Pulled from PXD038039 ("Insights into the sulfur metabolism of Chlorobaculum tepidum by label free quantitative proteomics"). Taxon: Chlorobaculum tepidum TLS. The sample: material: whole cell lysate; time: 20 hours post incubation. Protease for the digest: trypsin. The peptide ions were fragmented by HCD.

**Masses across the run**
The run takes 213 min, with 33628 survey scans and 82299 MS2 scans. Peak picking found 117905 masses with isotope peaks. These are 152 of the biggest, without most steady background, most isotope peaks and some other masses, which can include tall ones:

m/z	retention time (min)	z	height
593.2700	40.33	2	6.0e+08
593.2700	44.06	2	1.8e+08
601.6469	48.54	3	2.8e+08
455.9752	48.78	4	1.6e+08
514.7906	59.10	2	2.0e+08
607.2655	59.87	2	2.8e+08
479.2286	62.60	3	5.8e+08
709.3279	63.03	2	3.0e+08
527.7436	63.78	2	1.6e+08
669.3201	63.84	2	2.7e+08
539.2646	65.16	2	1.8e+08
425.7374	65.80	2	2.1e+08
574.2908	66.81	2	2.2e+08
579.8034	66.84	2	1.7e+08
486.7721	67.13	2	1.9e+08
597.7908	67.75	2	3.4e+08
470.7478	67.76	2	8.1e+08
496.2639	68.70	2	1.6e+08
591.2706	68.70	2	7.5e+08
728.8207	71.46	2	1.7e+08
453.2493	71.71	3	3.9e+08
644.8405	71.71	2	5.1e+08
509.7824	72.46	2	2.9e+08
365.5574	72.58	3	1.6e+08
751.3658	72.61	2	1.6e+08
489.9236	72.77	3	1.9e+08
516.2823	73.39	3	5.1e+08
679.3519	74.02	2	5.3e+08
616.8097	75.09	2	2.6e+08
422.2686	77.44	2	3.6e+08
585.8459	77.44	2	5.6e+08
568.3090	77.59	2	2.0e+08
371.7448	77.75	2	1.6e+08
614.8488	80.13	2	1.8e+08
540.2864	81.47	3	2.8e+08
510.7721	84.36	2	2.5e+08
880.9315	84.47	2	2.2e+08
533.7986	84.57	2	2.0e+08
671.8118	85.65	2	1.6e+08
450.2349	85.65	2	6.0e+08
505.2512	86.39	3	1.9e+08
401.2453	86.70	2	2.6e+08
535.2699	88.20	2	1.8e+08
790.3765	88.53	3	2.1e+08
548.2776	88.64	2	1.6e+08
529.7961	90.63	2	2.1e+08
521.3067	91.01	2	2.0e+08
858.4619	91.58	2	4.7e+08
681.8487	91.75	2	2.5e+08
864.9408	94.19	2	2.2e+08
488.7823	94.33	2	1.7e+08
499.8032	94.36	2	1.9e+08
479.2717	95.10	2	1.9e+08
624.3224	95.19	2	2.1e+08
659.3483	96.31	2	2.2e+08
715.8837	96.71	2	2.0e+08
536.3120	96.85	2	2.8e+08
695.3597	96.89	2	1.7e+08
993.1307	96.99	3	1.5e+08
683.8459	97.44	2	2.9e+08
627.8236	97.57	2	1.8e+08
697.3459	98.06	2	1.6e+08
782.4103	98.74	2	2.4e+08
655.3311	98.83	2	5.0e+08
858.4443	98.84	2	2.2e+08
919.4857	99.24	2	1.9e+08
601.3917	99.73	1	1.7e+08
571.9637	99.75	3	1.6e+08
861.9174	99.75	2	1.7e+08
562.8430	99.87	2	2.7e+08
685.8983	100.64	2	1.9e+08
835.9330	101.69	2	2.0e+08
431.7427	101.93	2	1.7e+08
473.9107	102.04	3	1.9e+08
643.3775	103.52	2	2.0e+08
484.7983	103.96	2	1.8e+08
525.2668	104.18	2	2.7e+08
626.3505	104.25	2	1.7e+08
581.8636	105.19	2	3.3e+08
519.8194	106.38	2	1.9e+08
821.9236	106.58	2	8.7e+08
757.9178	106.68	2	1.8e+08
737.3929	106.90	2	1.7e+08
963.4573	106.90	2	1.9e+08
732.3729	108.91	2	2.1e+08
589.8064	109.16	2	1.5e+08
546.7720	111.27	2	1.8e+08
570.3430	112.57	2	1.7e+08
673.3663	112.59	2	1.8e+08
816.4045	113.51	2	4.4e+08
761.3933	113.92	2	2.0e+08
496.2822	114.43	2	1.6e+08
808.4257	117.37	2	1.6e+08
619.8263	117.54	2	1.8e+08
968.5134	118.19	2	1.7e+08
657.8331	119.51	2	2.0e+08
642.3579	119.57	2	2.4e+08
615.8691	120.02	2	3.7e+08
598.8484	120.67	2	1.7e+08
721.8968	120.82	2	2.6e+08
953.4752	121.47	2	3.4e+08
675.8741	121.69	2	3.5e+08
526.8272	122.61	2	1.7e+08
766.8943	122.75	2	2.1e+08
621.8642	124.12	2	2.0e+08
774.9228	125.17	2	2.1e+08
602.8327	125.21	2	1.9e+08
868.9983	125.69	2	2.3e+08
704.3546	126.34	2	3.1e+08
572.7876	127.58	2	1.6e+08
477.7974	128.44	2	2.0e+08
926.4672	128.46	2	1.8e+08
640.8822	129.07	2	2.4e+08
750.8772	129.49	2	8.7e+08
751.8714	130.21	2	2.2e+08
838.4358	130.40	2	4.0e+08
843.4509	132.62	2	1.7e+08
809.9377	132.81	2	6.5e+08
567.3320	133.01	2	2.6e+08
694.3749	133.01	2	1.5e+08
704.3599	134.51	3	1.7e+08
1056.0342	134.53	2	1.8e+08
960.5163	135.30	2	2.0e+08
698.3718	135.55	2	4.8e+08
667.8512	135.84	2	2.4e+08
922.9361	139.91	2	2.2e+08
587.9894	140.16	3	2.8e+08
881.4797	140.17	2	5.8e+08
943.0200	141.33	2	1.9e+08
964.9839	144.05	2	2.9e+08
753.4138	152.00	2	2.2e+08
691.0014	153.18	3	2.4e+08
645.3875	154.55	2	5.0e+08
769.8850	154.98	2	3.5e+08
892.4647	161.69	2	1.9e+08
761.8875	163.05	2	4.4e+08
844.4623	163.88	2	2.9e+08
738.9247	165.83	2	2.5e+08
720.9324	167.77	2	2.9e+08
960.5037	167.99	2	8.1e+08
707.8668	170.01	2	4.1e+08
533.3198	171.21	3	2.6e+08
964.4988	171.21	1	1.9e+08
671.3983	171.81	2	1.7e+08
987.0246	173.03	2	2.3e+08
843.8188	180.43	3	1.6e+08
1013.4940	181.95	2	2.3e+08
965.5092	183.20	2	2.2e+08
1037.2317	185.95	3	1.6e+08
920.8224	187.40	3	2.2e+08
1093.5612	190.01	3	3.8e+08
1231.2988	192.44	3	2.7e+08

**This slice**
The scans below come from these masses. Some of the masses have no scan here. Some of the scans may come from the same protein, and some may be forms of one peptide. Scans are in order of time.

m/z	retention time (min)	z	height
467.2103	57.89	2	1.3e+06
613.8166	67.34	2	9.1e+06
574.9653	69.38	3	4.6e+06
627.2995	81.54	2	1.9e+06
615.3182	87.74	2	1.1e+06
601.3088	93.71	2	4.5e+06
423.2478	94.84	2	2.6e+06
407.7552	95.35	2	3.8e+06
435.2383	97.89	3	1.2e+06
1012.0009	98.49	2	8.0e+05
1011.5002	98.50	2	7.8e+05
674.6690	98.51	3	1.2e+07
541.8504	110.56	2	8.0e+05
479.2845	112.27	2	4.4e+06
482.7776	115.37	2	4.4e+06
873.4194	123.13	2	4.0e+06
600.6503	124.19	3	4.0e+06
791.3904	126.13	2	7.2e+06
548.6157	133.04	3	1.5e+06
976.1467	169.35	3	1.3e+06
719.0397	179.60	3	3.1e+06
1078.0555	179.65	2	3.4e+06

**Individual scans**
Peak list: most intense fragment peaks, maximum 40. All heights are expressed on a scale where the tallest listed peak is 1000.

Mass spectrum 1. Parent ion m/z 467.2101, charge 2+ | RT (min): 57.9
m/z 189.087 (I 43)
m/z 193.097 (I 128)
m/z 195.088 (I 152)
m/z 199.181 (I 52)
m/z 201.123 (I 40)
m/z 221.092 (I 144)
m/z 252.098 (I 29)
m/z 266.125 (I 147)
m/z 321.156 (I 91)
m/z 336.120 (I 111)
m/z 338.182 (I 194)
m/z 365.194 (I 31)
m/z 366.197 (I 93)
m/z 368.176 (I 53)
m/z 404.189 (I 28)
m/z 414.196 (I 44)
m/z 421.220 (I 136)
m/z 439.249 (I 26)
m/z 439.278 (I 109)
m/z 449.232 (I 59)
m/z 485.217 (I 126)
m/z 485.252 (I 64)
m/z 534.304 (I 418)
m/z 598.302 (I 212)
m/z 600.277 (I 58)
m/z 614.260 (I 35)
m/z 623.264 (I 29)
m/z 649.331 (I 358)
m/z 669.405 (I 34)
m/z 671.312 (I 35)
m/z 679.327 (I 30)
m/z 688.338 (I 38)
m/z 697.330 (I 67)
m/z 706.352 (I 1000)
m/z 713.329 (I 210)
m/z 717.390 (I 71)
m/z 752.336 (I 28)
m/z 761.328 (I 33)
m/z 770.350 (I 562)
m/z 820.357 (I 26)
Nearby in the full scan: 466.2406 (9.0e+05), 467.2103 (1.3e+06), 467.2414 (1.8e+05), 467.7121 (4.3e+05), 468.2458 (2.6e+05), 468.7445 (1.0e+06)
Top candidate: YGDLM(ox)YR
Est. probability: 0.99
Source protein: Carboxyl-terminal protease (ctpA-1, Q8KD83)
Peaks accounted for: 193.10 is a2; 221.09 is b2; 321.16 is y2-NH3; 336.12 is b3; 338.18 is y2; 421.22 is y3-CH4SO; 485.22 is y3; 534.30 is y4-CH4SO; 598.30 is y4; 649.33 is y5-CH4SO; 706.35 is y6-CH4SO; 713.33 is y5; 752.34 is y6-H2O; 770.35 is y6

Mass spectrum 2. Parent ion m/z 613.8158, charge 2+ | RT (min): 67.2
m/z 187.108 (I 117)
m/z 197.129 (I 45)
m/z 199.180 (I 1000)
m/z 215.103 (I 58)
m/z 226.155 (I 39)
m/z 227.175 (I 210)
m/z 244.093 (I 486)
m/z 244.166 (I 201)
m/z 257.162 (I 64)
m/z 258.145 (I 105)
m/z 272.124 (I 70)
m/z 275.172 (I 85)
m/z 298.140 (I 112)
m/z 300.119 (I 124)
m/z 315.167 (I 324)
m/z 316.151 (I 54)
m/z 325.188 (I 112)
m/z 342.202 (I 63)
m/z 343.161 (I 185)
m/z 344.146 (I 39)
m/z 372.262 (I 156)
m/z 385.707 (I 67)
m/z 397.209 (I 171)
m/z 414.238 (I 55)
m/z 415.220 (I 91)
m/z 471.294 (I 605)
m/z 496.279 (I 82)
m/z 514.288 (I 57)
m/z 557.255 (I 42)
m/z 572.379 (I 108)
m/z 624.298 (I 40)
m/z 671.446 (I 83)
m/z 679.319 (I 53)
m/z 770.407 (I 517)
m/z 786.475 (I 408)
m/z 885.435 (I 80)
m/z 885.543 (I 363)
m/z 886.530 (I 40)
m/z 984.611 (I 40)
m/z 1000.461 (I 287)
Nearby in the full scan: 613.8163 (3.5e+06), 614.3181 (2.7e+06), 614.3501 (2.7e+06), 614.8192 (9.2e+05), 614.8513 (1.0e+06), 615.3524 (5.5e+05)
Top candidate: LIDDPSDPVQK
Est. probability: 0.99
Source protein: Carboxyl-terminal protease (ctpA-1, Q8KD83)
Peaks accounted for: 197.13 is int PV; 199.18 is a2; 227.18 is b2; 257.16 is y2-H2O; 258.15 is y2-NH3; 275.17 is y2; 300.12 is int DPS; 325.19 is int PVQ; 342.20 is b3; 344.15 is int IDD; 385.71 is y7(2+); 471.29 is y4; 624.30 is int PSDPVQ; 770.41 is y7; 885.44 is y8; 1000.46 is y9
Probable co-eluting peptide: AGDVVDVTVKPK, 2+, precursor 614.35. Ions: 244.09 is b3; 244.17 is y2; 343.16 is b4; 372.26 is y3; 557.26 is b6; 572.38 is y5; 671.45 is y6; 786.48 is y7; 885.54 is y8; 984.61 is y9

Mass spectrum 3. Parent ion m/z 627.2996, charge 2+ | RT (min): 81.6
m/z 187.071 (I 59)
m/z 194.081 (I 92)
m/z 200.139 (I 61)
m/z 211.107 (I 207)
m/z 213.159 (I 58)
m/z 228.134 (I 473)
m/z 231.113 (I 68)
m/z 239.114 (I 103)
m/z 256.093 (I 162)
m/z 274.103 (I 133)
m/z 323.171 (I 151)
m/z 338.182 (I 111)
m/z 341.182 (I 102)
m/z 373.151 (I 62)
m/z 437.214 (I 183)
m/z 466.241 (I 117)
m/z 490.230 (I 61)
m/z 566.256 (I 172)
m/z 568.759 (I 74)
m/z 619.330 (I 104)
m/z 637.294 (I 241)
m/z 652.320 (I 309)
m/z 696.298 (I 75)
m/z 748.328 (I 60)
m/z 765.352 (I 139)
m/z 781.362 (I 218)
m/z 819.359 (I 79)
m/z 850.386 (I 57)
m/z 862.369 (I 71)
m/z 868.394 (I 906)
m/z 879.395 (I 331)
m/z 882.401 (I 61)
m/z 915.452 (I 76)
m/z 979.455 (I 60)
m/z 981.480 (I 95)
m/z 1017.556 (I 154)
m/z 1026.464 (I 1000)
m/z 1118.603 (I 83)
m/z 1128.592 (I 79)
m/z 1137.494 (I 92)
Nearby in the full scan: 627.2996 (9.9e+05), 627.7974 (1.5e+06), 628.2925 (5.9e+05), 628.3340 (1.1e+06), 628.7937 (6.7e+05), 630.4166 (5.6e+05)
Top candidate: VQFNQAEFDR
Est. probability: 0.99
Source protein: Carboxyl-terminal protease (ctpA-1, Q8KD83)
Peaks accounted for: 200.14 is a2; 211.11 is b2-NH3; 228.13 is b2; 437.21 is y3; 566.26 is y4; 568.76 is y9-H2O(2+); 637.29 is y5; 748.33 is y6-NH3; 765.35 is y6; 862.37 is y7-NH3; 879.40 is y7; 1026.46 is y8; 1137.49 is y9-NH3
Probable co-eluting peptide: EGSISEWQYR, 2+, precursor 627.79. Ions: 187.07 is b2; 274.10 is b3; 338.18 is y2; 466.24 is y3; 652.32 is y4; 781.36 is y5; 868.39 is y6; 981.48 is y7

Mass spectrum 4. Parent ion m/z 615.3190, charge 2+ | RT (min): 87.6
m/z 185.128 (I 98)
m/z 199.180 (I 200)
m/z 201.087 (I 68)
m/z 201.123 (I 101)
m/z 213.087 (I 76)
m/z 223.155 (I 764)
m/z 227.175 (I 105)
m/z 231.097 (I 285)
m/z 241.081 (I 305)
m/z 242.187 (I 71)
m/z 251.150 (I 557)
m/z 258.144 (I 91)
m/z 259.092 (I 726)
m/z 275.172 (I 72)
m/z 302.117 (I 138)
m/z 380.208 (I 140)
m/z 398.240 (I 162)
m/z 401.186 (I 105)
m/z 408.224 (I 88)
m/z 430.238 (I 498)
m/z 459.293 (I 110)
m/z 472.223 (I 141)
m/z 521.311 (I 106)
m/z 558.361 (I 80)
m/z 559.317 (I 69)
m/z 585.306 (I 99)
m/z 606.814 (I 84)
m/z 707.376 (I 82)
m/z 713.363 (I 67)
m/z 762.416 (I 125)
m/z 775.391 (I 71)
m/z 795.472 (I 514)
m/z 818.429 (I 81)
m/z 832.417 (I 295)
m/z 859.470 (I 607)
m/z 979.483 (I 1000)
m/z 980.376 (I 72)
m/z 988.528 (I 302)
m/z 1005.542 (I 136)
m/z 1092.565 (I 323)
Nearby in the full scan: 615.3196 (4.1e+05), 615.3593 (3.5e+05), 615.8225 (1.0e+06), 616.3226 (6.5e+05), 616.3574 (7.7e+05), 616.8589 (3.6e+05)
Top candidate: HLFGTEEQIR
Est. probability: 0.90
Source protein: Carboxyl-terminal protease (ctpA-1, Q8KD83)
Peaks accounted for: 223.16 is a2; 251.15 is b2; 380.21 is b3-H2O; 775.39 is y6; 832.42 is y7; 979.48 is y8; 1092.57 is y9
Probable co-eluting peptide: EELPGM(ox)VALQK, 2+, precursor 615.82. Ions: 259.09 is b2; 275.17 is y2; 459.29 is y4; 558.36 is y5; 762.42 is y7; 859.47 is y8

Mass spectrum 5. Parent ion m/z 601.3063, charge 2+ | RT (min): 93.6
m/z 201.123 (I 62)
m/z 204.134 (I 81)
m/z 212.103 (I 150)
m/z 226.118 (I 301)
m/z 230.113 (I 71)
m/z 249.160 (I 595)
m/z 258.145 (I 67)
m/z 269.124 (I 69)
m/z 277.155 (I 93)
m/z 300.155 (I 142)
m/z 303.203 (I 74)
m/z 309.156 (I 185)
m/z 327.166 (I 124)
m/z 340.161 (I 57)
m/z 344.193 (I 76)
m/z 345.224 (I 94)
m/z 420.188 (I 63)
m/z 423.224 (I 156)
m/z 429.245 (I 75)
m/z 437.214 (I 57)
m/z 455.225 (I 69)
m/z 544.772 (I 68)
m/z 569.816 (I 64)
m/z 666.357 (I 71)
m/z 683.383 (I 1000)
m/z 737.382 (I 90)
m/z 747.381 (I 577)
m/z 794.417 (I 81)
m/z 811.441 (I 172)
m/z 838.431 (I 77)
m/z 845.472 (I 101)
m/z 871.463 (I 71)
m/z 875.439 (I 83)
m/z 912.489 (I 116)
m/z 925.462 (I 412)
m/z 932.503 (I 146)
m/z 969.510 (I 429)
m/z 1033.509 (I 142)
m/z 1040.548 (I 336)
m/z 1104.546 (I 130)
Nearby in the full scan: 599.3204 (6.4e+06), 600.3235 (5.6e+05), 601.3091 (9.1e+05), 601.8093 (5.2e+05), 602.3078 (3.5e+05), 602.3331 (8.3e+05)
Top candidate: YLSTSGGIFEK
Est. probability: 0.90
Source protein: Carboxyl-terminal protease (ctpA-1, Q8KD83)
Peaks accounted for: 249.16 is a2; 258.15 is y2-H2O; 277.16 is b2; 423.22 is y3; 737.38 is y7; 838.43 is y8; 925.46 is y9

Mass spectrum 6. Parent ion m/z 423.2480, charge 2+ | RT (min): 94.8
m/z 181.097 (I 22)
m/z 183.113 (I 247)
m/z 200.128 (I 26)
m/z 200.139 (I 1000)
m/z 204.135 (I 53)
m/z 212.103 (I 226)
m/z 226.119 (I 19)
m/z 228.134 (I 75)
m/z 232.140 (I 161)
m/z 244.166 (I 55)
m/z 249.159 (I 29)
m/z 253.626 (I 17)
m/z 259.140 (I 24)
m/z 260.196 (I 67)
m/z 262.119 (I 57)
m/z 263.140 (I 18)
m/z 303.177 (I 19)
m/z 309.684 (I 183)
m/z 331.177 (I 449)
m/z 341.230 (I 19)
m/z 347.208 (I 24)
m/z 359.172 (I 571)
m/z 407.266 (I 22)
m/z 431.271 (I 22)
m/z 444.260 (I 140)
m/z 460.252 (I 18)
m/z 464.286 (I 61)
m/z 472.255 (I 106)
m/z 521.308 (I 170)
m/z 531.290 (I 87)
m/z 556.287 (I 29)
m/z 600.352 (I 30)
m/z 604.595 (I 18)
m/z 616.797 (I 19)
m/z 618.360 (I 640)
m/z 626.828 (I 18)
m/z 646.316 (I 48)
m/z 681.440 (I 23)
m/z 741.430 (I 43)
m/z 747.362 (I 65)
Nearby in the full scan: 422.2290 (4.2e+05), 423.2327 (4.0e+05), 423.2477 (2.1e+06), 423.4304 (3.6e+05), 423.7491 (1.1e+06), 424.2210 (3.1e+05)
Top candidate: NLPGGFIK
Est. probability: 0.99
Source protein: Carboxyl-terminal protease (ctpA-1, Q8KD83)
Peaks accounted for: 200.14 is a2; 212.10 is int PGG; 228.13 is b2; 260.20 is y2; 262.12 is int GGF; 309.68 is y6(2+); 359.17 is int PGGF; 407.27 is y3; 464.29 is y4; 472.26 is int PGGFI; 521.31 is y5; 618.36 is y6

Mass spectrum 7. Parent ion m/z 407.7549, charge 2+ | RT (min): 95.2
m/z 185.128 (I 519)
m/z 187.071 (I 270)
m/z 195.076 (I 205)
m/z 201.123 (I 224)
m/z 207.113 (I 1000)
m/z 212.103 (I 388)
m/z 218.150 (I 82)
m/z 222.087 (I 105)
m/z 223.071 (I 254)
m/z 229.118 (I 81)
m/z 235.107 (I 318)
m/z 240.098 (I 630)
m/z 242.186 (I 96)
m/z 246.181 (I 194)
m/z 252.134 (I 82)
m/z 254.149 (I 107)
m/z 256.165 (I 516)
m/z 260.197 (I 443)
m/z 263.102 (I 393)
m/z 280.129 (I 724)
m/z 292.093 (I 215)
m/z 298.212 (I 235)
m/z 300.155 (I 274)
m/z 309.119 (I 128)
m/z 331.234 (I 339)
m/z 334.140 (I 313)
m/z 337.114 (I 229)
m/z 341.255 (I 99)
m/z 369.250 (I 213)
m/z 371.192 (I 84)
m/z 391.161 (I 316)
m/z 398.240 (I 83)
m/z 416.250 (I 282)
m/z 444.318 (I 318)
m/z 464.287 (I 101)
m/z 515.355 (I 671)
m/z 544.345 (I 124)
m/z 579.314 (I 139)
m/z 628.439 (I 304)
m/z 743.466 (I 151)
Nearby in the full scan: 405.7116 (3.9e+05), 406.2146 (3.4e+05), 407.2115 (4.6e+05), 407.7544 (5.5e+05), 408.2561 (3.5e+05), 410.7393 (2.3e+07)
Top candidate: ADIALALK
Est. probability: 0.99
Source protein: Carboxyl-terminal protease (ctpA-1, Q8KD83)
Peaks accounted for: 187.07 is b2; 242.19 is y2-H2O; 256.17 is int ALA; 260.20 is y2; 298.21 is int IAL; 300.16 is b3; 331.23 is y3; 369.25 is int IALA; 371.19 is b4; 444.32 is y4; 515.36 is y5; 628.44 is y6; 743.47 is y7

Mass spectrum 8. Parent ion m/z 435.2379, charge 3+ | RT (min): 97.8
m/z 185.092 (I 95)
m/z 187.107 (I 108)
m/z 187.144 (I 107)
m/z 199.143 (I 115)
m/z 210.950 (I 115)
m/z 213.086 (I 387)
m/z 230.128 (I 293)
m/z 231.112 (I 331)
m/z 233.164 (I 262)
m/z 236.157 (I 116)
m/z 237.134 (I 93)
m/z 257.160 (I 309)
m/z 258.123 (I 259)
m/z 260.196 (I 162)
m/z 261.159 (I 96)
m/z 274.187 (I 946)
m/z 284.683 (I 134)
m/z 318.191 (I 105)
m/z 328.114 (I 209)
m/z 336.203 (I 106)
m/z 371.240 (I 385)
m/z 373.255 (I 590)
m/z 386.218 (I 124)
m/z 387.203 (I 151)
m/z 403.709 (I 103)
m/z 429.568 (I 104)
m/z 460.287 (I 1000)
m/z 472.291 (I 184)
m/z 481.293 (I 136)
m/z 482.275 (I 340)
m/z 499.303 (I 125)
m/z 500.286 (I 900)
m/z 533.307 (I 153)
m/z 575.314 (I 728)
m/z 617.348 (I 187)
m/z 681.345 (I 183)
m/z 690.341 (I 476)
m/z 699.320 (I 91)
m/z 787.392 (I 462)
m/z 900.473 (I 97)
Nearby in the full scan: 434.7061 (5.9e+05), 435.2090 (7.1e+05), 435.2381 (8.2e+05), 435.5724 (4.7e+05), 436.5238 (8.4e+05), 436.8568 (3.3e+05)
Top candidate: QFKLPDDSVVR
Est. probability: 0.99
Source protein: Carboxyl-terminal protease (ctpA-1, Q8KD83)
Peaks accounted for: 185.09 is int PD-CO; 187.11 is int SV; 199.14 is int VV; 213.09 is int PD; 257.16 is y2-NH3; 258.12 is b2-H2O; 274.19 is y2; 328.11 is int PDD; 373.26 is y3; 386.22 is b3-H2O; 387.20 is b3-NH3; 460.29 is y4; 499.30 is b4-H2O; 500.29 is b4-NH3; 575.31 is y5; 690.34 is y6; 787.39 is y7; 900.47 is y8

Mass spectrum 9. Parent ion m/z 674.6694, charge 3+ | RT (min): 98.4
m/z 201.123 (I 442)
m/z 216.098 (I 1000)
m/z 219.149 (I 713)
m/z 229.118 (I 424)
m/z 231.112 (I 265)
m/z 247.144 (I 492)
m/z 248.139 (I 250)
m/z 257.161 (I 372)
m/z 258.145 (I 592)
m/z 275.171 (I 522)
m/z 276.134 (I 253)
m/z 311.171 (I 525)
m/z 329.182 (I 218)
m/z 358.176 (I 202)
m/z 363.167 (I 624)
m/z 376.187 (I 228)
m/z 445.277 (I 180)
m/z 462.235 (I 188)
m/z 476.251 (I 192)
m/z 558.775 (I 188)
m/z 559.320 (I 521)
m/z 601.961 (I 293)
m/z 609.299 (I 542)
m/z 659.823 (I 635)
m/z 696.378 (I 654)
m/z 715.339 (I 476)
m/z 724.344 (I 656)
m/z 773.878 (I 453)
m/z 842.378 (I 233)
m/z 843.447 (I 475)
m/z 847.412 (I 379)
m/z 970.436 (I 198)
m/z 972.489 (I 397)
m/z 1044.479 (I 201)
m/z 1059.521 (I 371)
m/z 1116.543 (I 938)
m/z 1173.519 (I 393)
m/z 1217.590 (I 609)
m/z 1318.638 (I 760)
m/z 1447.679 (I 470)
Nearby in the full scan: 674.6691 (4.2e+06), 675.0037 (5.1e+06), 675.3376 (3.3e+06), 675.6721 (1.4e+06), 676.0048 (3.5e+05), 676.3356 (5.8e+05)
Top candidate: ISQFVETTGSEFHNAVQK
Est. probability: 0.99
Source protein: Carboxyl-terminal protease (ctpA-1, Q8KD83)
Peaks accounted for: 201.12 is b2; 216.10 is int SQ; 219.15 is int FV-CO; 229.12 is int VE; 247.14 is int FV; 248.14 is int QF-CO; 257.16 is y2-H2O; 258.15 is y2-NH3; 275.17 is y2; 276.13 is int QF; 311.17 is b3-H2O; 329.18 is b3; 358.18 is int FVE-H2O; 363.17 is int SQF; 376.19 is int FVE; 445.28 is y4; 462.24 is int SQFV; 476.25 is b4; 558.78 is y10(2+); 559.32 is y5; 609.30 is y11(2+); 659.82 is y12(2+); 696.38 is y6; 715.34 is y13-H2O(2+); 724.34 is y13(2+); 773.88 is y14(2+); 843.45 is y7; 847.41 is y15(2+); 972.49 is y8; 1059.52 is y9; 1116.54 is y10; 1217.59 is y11; 1318.64 is y12; 1447.68 is y13

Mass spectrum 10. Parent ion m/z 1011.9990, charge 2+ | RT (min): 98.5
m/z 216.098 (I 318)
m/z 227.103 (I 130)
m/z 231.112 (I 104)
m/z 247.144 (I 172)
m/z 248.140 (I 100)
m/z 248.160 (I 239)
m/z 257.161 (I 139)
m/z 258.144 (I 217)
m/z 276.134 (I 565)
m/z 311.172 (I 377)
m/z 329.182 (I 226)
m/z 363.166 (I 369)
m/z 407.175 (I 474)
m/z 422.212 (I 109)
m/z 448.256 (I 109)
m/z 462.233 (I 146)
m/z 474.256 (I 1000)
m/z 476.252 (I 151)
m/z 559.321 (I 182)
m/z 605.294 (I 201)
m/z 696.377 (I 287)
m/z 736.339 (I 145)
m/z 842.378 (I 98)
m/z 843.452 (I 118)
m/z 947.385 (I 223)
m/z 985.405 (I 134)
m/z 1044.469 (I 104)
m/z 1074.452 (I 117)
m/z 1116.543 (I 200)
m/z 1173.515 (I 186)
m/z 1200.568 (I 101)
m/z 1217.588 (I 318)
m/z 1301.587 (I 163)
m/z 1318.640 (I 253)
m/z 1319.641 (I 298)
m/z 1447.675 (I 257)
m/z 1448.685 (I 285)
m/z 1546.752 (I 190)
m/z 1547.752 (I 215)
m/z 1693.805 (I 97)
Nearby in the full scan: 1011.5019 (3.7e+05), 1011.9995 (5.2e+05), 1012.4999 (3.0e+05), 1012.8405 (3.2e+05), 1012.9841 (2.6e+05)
Top candidate: ISQFVETTGSEFHNAVQK selected as M+1
Est. probability: 0.99
Source protein: Carboxyl-terminal protease (ctpA-1, Q8KD83)
Peaks accounted for: 257.16 is y2-H2O; 258.14 is y2-NH3; 311.17 is b3-H2O; 329.18 is b3; 363.17 is int SQF; 422.21 is int HNAV; 448.26 is a4; 462.23 is int SQFV; 476.25 is b4; 559.32 is y5; 696.38 is y6; 843.45 is y7; 1116.54 is y10; 1200.57 is y11-NH3; 1217.59 is y11; 1318.64 is y12; 1319.64 is y12 M+1; 1447.68 is y13; 1448.69 is y13 M+1; 1546.75 is y14; 1547.75 is y14 M+1; 1693.81 is y15

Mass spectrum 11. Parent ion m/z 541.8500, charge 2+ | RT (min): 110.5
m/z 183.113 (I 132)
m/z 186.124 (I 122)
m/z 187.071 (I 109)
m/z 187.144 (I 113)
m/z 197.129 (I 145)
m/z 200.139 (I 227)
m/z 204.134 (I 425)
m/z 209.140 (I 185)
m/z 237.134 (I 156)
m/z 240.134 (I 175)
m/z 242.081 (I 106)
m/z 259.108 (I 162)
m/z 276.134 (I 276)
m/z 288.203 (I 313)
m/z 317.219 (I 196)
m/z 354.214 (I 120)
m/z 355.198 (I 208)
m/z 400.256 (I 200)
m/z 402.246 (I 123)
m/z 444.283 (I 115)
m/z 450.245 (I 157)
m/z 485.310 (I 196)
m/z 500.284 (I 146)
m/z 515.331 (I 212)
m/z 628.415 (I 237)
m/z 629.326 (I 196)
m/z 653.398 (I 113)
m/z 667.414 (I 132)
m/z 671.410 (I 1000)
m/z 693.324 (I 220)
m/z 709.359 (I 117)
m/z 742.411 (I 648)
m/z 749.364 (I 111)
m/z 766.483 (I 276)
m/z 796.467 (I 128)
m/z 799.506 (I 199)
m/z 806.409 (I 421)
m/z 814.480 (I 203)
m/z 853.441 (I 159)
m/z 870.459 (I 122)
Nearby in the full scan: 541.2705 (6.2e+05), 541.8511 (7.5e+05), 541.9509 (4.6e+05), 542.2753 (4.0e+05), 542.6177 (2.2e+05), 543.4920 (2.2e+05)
Top candidate: IGIKPSAVLGK
Est. probability: 0.99
Source protein: Carboxyl-terminal protease (ctpA-1, Q8KD83)
Peaks accounted for: 186.12 is y2-H2O; 204.13 is y2; 317.22 is y3; 355.20 is int PSAV; 400.26 is y8(2+); 485.31 is y10(2+); 653.40 is y7-H2O; 667.41 is b7; 671.41 is y7; 766.48 is b8; 799.51 is y8

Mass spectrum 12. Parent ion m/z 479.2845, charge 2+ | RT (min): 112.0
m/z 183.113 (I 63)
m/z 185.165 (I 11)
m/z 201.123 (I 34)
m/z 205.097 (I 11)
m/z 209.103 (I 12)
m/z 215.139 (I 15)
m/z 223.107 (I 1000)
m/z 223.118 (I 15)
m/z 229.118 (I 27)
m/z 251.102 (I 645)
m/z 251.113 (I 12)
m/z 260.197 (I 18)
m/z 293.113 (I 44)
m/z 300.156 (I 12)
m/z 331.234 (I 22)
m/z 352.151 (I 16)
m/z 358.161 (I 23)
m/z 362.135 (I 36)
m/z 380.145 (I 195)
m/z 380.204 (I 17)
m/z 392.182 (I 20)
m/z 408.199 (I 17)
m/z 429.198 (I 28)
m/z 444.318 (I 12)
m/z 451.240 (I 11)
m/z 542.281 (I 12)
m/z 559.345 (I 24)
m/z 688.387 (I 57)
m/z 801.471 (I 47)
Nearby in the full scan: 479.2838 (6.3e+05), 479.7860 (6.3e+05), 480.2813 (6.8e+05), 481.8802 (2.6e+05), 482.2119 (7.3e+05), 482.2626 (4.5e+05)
Top candidate: GVIEDIALK
Est. probability: 0.90
Source protein: Carboxyl-terminal protease (ctpA-1, Q8KD83)
Peaks accounted for: 260.20 is y2; 331.23 is y3; 444.32 is y4; 559.35 is y5; 688.39 is y6; 801.47 is y7

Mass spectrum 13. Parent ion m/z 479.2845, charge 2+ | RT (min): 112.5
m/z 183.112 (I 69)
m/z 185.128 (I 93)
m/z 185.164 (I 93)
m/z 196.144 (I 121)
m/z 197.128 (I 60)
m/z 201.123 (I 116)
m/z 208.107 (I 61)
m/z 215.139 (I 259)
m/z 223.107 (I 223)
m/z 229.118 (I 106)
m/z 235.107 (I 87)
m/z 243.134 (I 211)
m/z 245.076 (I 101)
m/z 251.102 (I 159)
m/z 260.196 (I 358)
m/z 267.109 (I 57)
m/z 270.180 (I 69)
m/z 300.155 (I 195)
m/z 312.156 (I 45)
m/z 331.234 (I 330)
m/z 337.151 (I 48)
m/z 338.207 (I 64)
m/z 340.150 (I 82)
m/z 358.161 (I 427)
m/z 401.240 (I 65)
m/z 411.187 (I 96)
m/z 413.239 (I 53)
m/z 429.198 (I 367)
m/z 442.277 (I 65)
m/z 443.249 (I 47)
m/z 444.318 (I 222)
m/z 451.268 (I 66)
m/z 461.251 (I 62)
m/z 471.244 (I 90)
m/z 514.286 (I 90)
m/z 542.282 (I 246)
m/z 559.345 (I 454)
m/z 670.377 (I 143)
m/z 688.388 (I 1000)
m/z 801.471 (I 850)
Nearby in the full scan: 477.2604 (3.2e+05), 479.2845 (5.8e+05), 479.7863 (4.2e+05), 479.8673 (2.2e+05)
The same precursor as scan 12. Shared peaks include that scan's y2, y3, y4, y5, y6 and y7.
Top candidate: GVIEDIALK
Est. probability: 0.99
Source protein: Carboxyl-terminal protease (ctpA-1, Q8KD83)
Peaks accounted for: 185.13 is int IA; 201.12 is int DI-CO; 215.14 is int IE-CO; 229.12 is int DI; 243.13 is int IE; 245.08 is int ED; 260.20 is y2; 270.18 is b3; 300.16 is int DIA; 331.23 is y3; 340.15 is int IED-H2O; 358.16 is int IED; 401.24 is y7(2+); 413.24 is int DIAL; 429.20 is int EDIA; 444.32 is y4; 471.24 is int IEDI; 559.35 is y5; 670.38 is y6-H2O; 688.39 is y6; 801.47 is y7

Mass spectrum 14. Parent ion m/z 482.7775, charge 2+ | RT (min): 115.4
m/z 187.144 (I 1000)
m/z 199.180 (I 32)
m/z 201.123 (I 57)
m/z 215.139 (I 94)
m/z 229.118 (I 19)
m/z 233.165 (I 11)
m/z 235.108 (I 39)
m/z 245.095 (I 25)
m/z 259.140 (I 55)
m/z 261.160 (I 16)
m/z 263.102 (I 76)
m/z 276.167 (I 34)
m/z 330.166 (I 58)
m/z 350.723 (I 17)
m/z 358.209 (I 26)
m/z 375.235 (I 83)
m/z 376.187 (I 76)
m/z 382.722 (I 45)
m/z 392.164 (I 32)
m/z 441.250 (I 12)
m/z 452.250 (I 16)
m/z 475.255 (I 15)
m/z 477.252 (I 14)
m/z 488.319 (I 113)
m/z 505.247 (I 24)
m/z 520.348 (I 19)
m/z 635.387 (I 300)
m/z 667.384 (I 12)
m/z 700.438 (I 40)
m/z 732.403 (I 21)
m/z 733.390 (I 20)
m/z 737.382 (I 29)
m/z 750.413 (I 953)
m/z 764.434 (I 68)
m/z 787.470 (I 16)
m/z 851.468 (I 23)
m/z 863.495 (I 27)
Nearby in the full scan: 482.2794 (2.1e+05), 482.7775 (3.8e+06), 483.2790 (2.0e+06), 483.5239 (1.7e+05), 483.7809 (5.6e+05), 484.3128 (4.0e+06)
Top candidate: TIDFLVTR
Est. probability: 0.99
Source protein: Carboxyl-terminal protease (ctpA-1, Q8KD83)
Peaks accounted for: 187.14 is a2; 201.12 is int VT; 215.14 is b2; 229.12 is int ID; 233.17 is int FL-CO; 235.11 is int DF-CO; 259.14 is y2-NH3; 261.16 is int FL; 263.10 is int DF; 276.17 is y2; 330.17 is b3; 358.21 is y3-NH3; 375.24 is y3; 376.19 is int IDF; 475.26 is int DFLV; 488.32 is y4; 635.39 is y5; 732.40 is y6-H2O; 733.39 is y6-NH3; 750.41 is y6; 863.50 is y7

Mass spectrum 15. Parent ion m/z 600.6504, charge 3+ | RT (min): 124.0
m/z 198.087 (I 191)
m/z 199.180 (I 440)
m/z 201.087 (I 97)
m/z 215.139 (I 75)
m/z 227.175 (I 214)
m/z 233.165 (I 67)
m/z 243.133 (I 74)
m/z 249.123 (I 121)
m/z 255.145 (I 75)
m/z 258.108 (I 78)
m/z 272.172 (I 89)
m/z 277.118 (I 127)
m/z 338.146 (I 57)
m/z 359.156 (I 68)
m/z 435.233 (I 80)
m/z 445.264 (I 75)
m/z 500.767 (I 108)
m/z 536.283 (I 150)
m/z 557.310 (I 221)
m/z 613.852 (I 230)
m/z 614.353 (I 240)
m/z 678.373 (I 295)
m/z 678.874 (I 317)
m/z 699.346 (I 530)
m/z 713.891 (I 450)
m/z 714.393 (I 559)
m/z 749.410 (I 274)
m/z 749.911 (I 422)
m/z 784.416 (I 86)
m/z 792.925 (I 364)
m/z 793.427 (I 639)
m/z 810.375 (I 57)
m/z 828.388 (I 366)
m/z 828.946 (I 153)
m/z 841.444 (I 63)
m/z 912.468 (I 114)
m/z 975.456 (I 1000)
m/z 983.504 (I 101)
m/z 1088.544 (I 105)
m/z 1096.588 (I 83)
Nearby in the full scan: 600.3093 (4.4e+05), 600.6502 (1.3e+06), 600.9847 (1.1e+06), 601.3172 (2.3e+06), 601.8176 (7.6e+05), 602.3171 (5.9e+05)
Top candidate: GSASAAEILAGALQDNRR
Est. probability: 0.90
Source protein: Carboxyl-terminal protease (ctpA-1, Q8KD83)
Peaks accounted for: 198.09 is b3-H2O; 359.16 is int SAAE; 445.26 is y3; 500.77 is y9(2+); 557.31 is y10(2+); 613.85 is y11(2+); 614.35 is y11(2+) M+1; 678.37 is y12(2+); 678.87 is y12(2+) M+1; 713.89 is y13(2+); 714.39 is y13(2+) M+1; 749.41 is y14(2+); 749.91 is y14(2+) M+1; 792.93 is y15(2+); 793.43 is y15(2+) M+1; 912.47 is y8-NH3; 983.50 is y9-NH3; 1096.59 is y10-NH3
Probable co-eluting peptide: LLFEYTYPR, 2+, precursor 601.32. Ions: 227.18 is b2; 272.17 is y2; 435.23 is y3; 536.28 is y4; 699.35 is y5; 828.39 is y6; 975.46 is y7; 1088.54 is y8

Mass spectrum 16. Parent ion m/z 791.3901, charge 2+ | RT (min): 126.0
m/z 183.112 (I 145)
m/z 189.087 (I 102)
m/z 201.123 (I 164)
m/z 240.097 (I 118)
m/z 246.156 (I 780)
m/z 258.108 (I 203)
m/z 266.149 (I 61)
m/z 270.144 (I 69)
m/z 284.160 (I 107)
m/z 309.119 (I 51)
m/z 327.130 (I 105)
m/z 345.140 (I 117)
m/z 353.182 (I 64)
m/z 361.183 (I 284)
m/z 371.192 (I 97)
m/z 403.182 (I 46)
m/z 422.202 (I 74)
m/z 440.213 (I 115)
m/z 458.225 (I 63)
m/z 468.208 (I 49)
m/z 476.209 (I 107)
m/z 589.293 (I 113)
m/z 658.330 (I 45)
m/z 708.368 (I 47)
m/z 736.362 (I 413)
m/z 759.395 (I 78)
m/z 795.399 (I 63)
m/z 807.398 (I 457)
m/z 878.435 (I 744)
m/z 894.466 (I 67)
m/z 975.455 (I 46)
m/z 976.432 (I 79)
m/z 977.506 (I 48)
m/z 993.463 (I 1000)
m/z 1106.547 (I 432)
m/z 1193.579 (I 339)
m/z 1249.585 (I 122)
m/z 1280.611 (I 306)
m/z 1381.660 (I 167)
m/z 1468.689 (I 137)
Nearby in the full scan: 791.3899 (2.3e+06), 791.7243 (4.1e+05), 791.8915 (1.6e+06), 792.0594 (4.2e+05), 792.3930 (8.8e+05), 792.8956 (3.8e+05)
Top candidate: ISTSSIDAAFLDDAR
Est. probability: 0.99
Source protein: Carboxyl-terminal protease (ctpA-1, Q8KD83)
Peaks accounted for: 183.11 is b2-H2O; 189.09 is int ST; 201.12 is b2; 246.16 is y2; 258.11 is int DAA; 284.16 is b3-H2O; 361.18 is y3; 371.19 is b4-H2O; 403.18 is int SSID; 458.23 is b5-H2O; 476.21 is y4; 589.29 is y5; 736.36 is y6; 807.40 is y7; 878.44 is y8; 975.46 is y9-H2O; 976.43 is y9-NH3; 993.46 is y9; 1106.55 is y10; 1193.58 is y11; 1280.61 is y12; 1381.66 is y13; 1468.69 is y14

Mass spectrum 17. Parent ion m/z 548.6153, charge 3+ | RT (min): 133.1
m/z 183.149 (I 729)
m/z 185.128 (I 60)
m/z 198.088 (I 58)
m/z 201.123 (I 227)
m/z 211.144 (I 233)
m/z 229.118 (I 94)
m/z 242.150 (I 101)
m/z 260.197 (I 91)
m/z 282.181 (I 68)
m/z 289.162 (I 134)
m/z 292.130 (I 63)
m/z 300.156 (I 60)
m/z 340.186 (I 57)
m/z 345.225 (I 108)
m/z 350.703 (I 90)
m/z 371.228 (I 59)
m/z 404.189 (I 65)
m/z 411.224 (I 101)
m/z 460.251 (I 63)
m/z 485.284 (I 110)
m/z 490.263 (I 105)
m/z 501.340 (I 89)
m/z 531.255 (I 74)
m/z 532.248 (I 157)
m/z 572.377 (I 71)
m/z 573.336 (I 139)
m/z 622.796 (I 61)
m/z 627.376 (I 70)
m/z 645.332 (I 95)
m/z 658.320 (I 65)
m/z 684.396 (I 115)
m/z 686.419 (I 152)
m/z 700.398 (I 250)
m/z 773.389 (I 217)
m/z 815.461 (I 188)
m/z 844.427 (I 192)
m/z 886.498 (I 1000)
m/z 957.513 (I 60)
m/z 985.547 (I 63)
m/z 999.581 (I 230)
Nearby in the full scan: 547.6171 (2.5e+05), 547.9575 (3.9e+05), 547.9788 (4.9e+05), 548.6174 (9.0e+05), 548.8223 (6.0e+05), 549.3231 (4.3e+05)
Top candidate: GSASAAEILAGALQDNR
Est. probability: 0.90
Source protein: Carboxyl-terminal protease (ctpA-1, Q8KD83)
Peaks accounted for: 198.09 is b3-H2O; 289.16 is y2; 404.19 is y3; 532.25 is y4; 645.33 is y5; 773.39 is y7; 844.43 is y8; 957.51 is y9

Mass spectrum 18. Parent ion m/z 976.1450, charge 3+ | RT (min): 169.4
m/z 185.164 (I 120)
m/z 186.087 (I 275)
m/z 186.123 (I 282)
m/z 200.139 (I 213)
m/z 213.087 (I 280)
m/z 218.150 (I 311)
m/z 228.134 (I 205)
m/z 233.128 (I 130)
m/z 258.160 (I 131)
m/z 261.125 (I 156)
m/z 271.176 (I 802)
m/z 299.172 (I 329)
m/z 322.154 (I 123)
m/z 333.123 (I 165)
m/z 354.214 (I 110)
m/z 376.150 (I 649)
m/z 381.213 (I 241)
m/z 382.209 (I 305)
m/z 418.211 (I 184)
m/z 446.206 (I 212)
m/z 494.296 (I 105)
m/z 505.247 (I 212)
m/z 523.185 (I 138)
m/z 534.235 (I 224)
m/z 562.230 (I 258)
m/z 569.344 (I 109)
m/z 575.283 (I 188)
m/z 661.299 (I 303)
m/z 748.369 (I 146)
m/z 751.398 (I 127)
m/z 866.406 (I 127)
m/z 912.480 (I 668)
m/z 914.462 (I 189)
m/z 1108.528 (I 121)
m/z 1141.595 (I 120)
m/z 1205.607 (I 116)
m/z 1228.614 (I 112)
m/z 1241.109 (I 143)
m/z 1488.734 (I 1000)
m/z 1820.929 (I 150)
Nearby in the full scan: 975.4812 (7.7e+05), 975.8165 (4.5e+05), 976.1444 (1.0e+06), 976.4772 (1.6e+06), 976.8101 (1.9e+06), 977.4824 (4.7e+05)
Top candidate: AGGIM(ox)PDYWVFGKPYSNLYQELYAK
Est. probability: 0.99
Source protein: Carboxyl-terminal protease (ctpA-1, Q8KD83)
Peaks accounted for: 186.09 is b3; 200.14 is y2-H2O; 218.15 is y2; 228.13 is int GGI; 271.18 is a4; 299.17 is b4; 376.15 is int PDY; 381.21 is y3; 382.21 is b5-CH4SO; 418.21 is a5; 446.21 is b5; 494.30 is y4; 523.19 is int M(ox)PDY; 562.23 is int PDYW; 575.28 is int PYSNL; 661.30 is int PDYWV; 751.40 is y6; 914.46 is y7; 1141.60 is y9; 1228.61 is y10; 1241.11 is y20(2+); 1488.73 is y12; 1820.93 is y15

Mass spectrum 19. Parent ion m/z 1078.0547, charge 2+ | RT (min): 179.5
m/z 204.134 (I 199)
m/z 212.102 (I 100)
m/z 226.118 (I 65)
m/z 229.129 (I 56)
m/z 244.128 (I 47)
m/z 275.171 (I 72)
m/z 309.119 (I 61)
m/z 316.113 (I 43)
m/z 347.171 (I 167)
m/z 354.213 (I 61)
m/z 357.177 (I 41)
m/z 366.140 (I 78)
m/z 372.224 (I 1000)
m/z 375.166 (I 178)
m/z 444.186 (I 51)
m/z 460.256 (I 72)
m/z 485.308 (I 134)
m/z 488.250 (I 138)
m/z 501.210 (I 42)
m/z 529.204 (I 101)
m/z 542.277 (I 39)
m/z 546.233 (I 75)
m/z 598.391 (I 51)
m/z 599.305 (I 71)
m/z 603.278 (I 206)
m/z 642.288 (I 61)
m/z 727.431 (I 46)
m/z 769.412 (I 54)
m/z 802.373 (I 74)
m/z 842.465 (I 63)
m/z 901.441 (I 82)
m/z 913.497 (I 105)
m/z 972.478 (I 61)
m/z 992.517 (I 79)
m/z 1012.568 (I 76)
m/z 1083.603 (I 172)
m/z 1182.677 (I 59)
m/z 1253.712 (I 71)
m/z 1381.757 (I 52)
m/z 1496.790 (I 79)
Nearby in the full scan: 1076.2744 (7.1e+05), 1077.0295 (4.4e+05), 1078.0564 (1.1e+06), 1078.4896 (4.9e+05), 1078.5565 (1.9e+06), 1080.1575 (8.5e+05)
Top candidate: GNPGGYLDQAVAVADELLPAGK
Est. probability: 0.99
Source protein: Carboxyl-terminal protease (ctpA-1, Q8KD83)
Peaks accounted for: 204.13 is y2; 212.10 is int NP; 226.12 is int PAG; 275.17 is y3; 309.12 is b4-NH3; 316.11 is int ADE; 354.21 is y4-H2O; 357.18 is int LDQ; 366.14 is b5-NH3; 372.22 is y4; 375.17 is int PGGY; 485.31 is y5; 488.25 is int PGGYL; 529.20 is b6-NH3; 546.23 is b6; 598.39 is y6; 603.28 is int PGGYLD; 642.29 is b7-NH3; 727.43 is y7; 842.47 is y8; 913.50 is y9; 992.52 is y20(2+); 1012.57 is y10; 1083.60 is y11; 1182.68 is y12; 1253.71 is y13; 1381.76 is y14; 1496.79 is y15

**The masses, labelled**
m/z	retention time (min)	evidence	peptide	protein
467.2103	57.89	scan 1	YGDLM(ox)YR	ctpA-1
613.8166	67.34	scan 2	LIDDPSDPVQK	ctpA-1
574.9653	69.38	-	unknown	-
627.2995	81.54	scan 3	VQFNQAEFDR	ctpA-1
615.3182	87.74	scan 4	HLFGTEEQIR	ctpA-1
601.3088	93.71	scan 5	YLSTSGGIFEK	ctpA-1
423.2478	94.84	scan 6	NLPGGFIK	ctpA-1
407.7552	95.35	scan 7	ADIALALK	ctpA-1
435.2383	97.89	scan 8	QFKLPDDSVVR	ctpA-1
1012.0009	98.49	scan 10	ISQFVETTGSEFHNAVQK selected as M+1	ctpA-1
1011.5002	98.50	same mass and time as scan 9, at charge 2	ISQFVETTGSEFHNAVQK	ctpA-1
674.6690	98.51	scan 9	ISQFVETTGSEFHNAVQK	ctpA-1
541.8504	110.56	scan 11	IGIKPSAVLGK	ctpA-1
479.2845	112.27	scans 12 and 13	GVIEDIALK	ctpA-1
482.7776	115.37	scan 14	TIDFLVTR	ctpA-1
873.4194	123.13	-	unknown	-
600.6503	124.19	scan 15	GSASAAEILAGALQDNRR	ctpA-1
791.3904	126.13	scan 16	ISTSSIDAAFLDDAR	ctpA-1
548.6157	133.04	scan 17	GSASAAEILAGALQDNR	ctpA-1
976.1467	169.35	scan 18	AGGIM(ox)PDYWVFGKPYSNLYQELYAK	ctpA-1
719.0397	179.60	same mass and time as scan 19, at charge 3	GNPGGYLDQAVAVADELLPAGK	ctpA-1
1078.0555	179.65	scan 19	GNPGGYLDQAVAVADELLPAGK	ctpA-1

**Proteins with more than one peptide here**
- Scans 1, 2, 3, 4, 5, 6, 7, 8, 9, 10, 11, 12, 13, 14, 15, 16, 17, 18 and 19: 17 peptides of Carboxyl-terminal protease (ctpA-1, Q8KD83). These scans cover residues 132-142, 163-170, 173-187, 193-210, 225-246, 263-273, 283-300, 317-327, 363-370, 372-378, 407-451, 482-491, 494-501 and 507-516 of its 538 residues.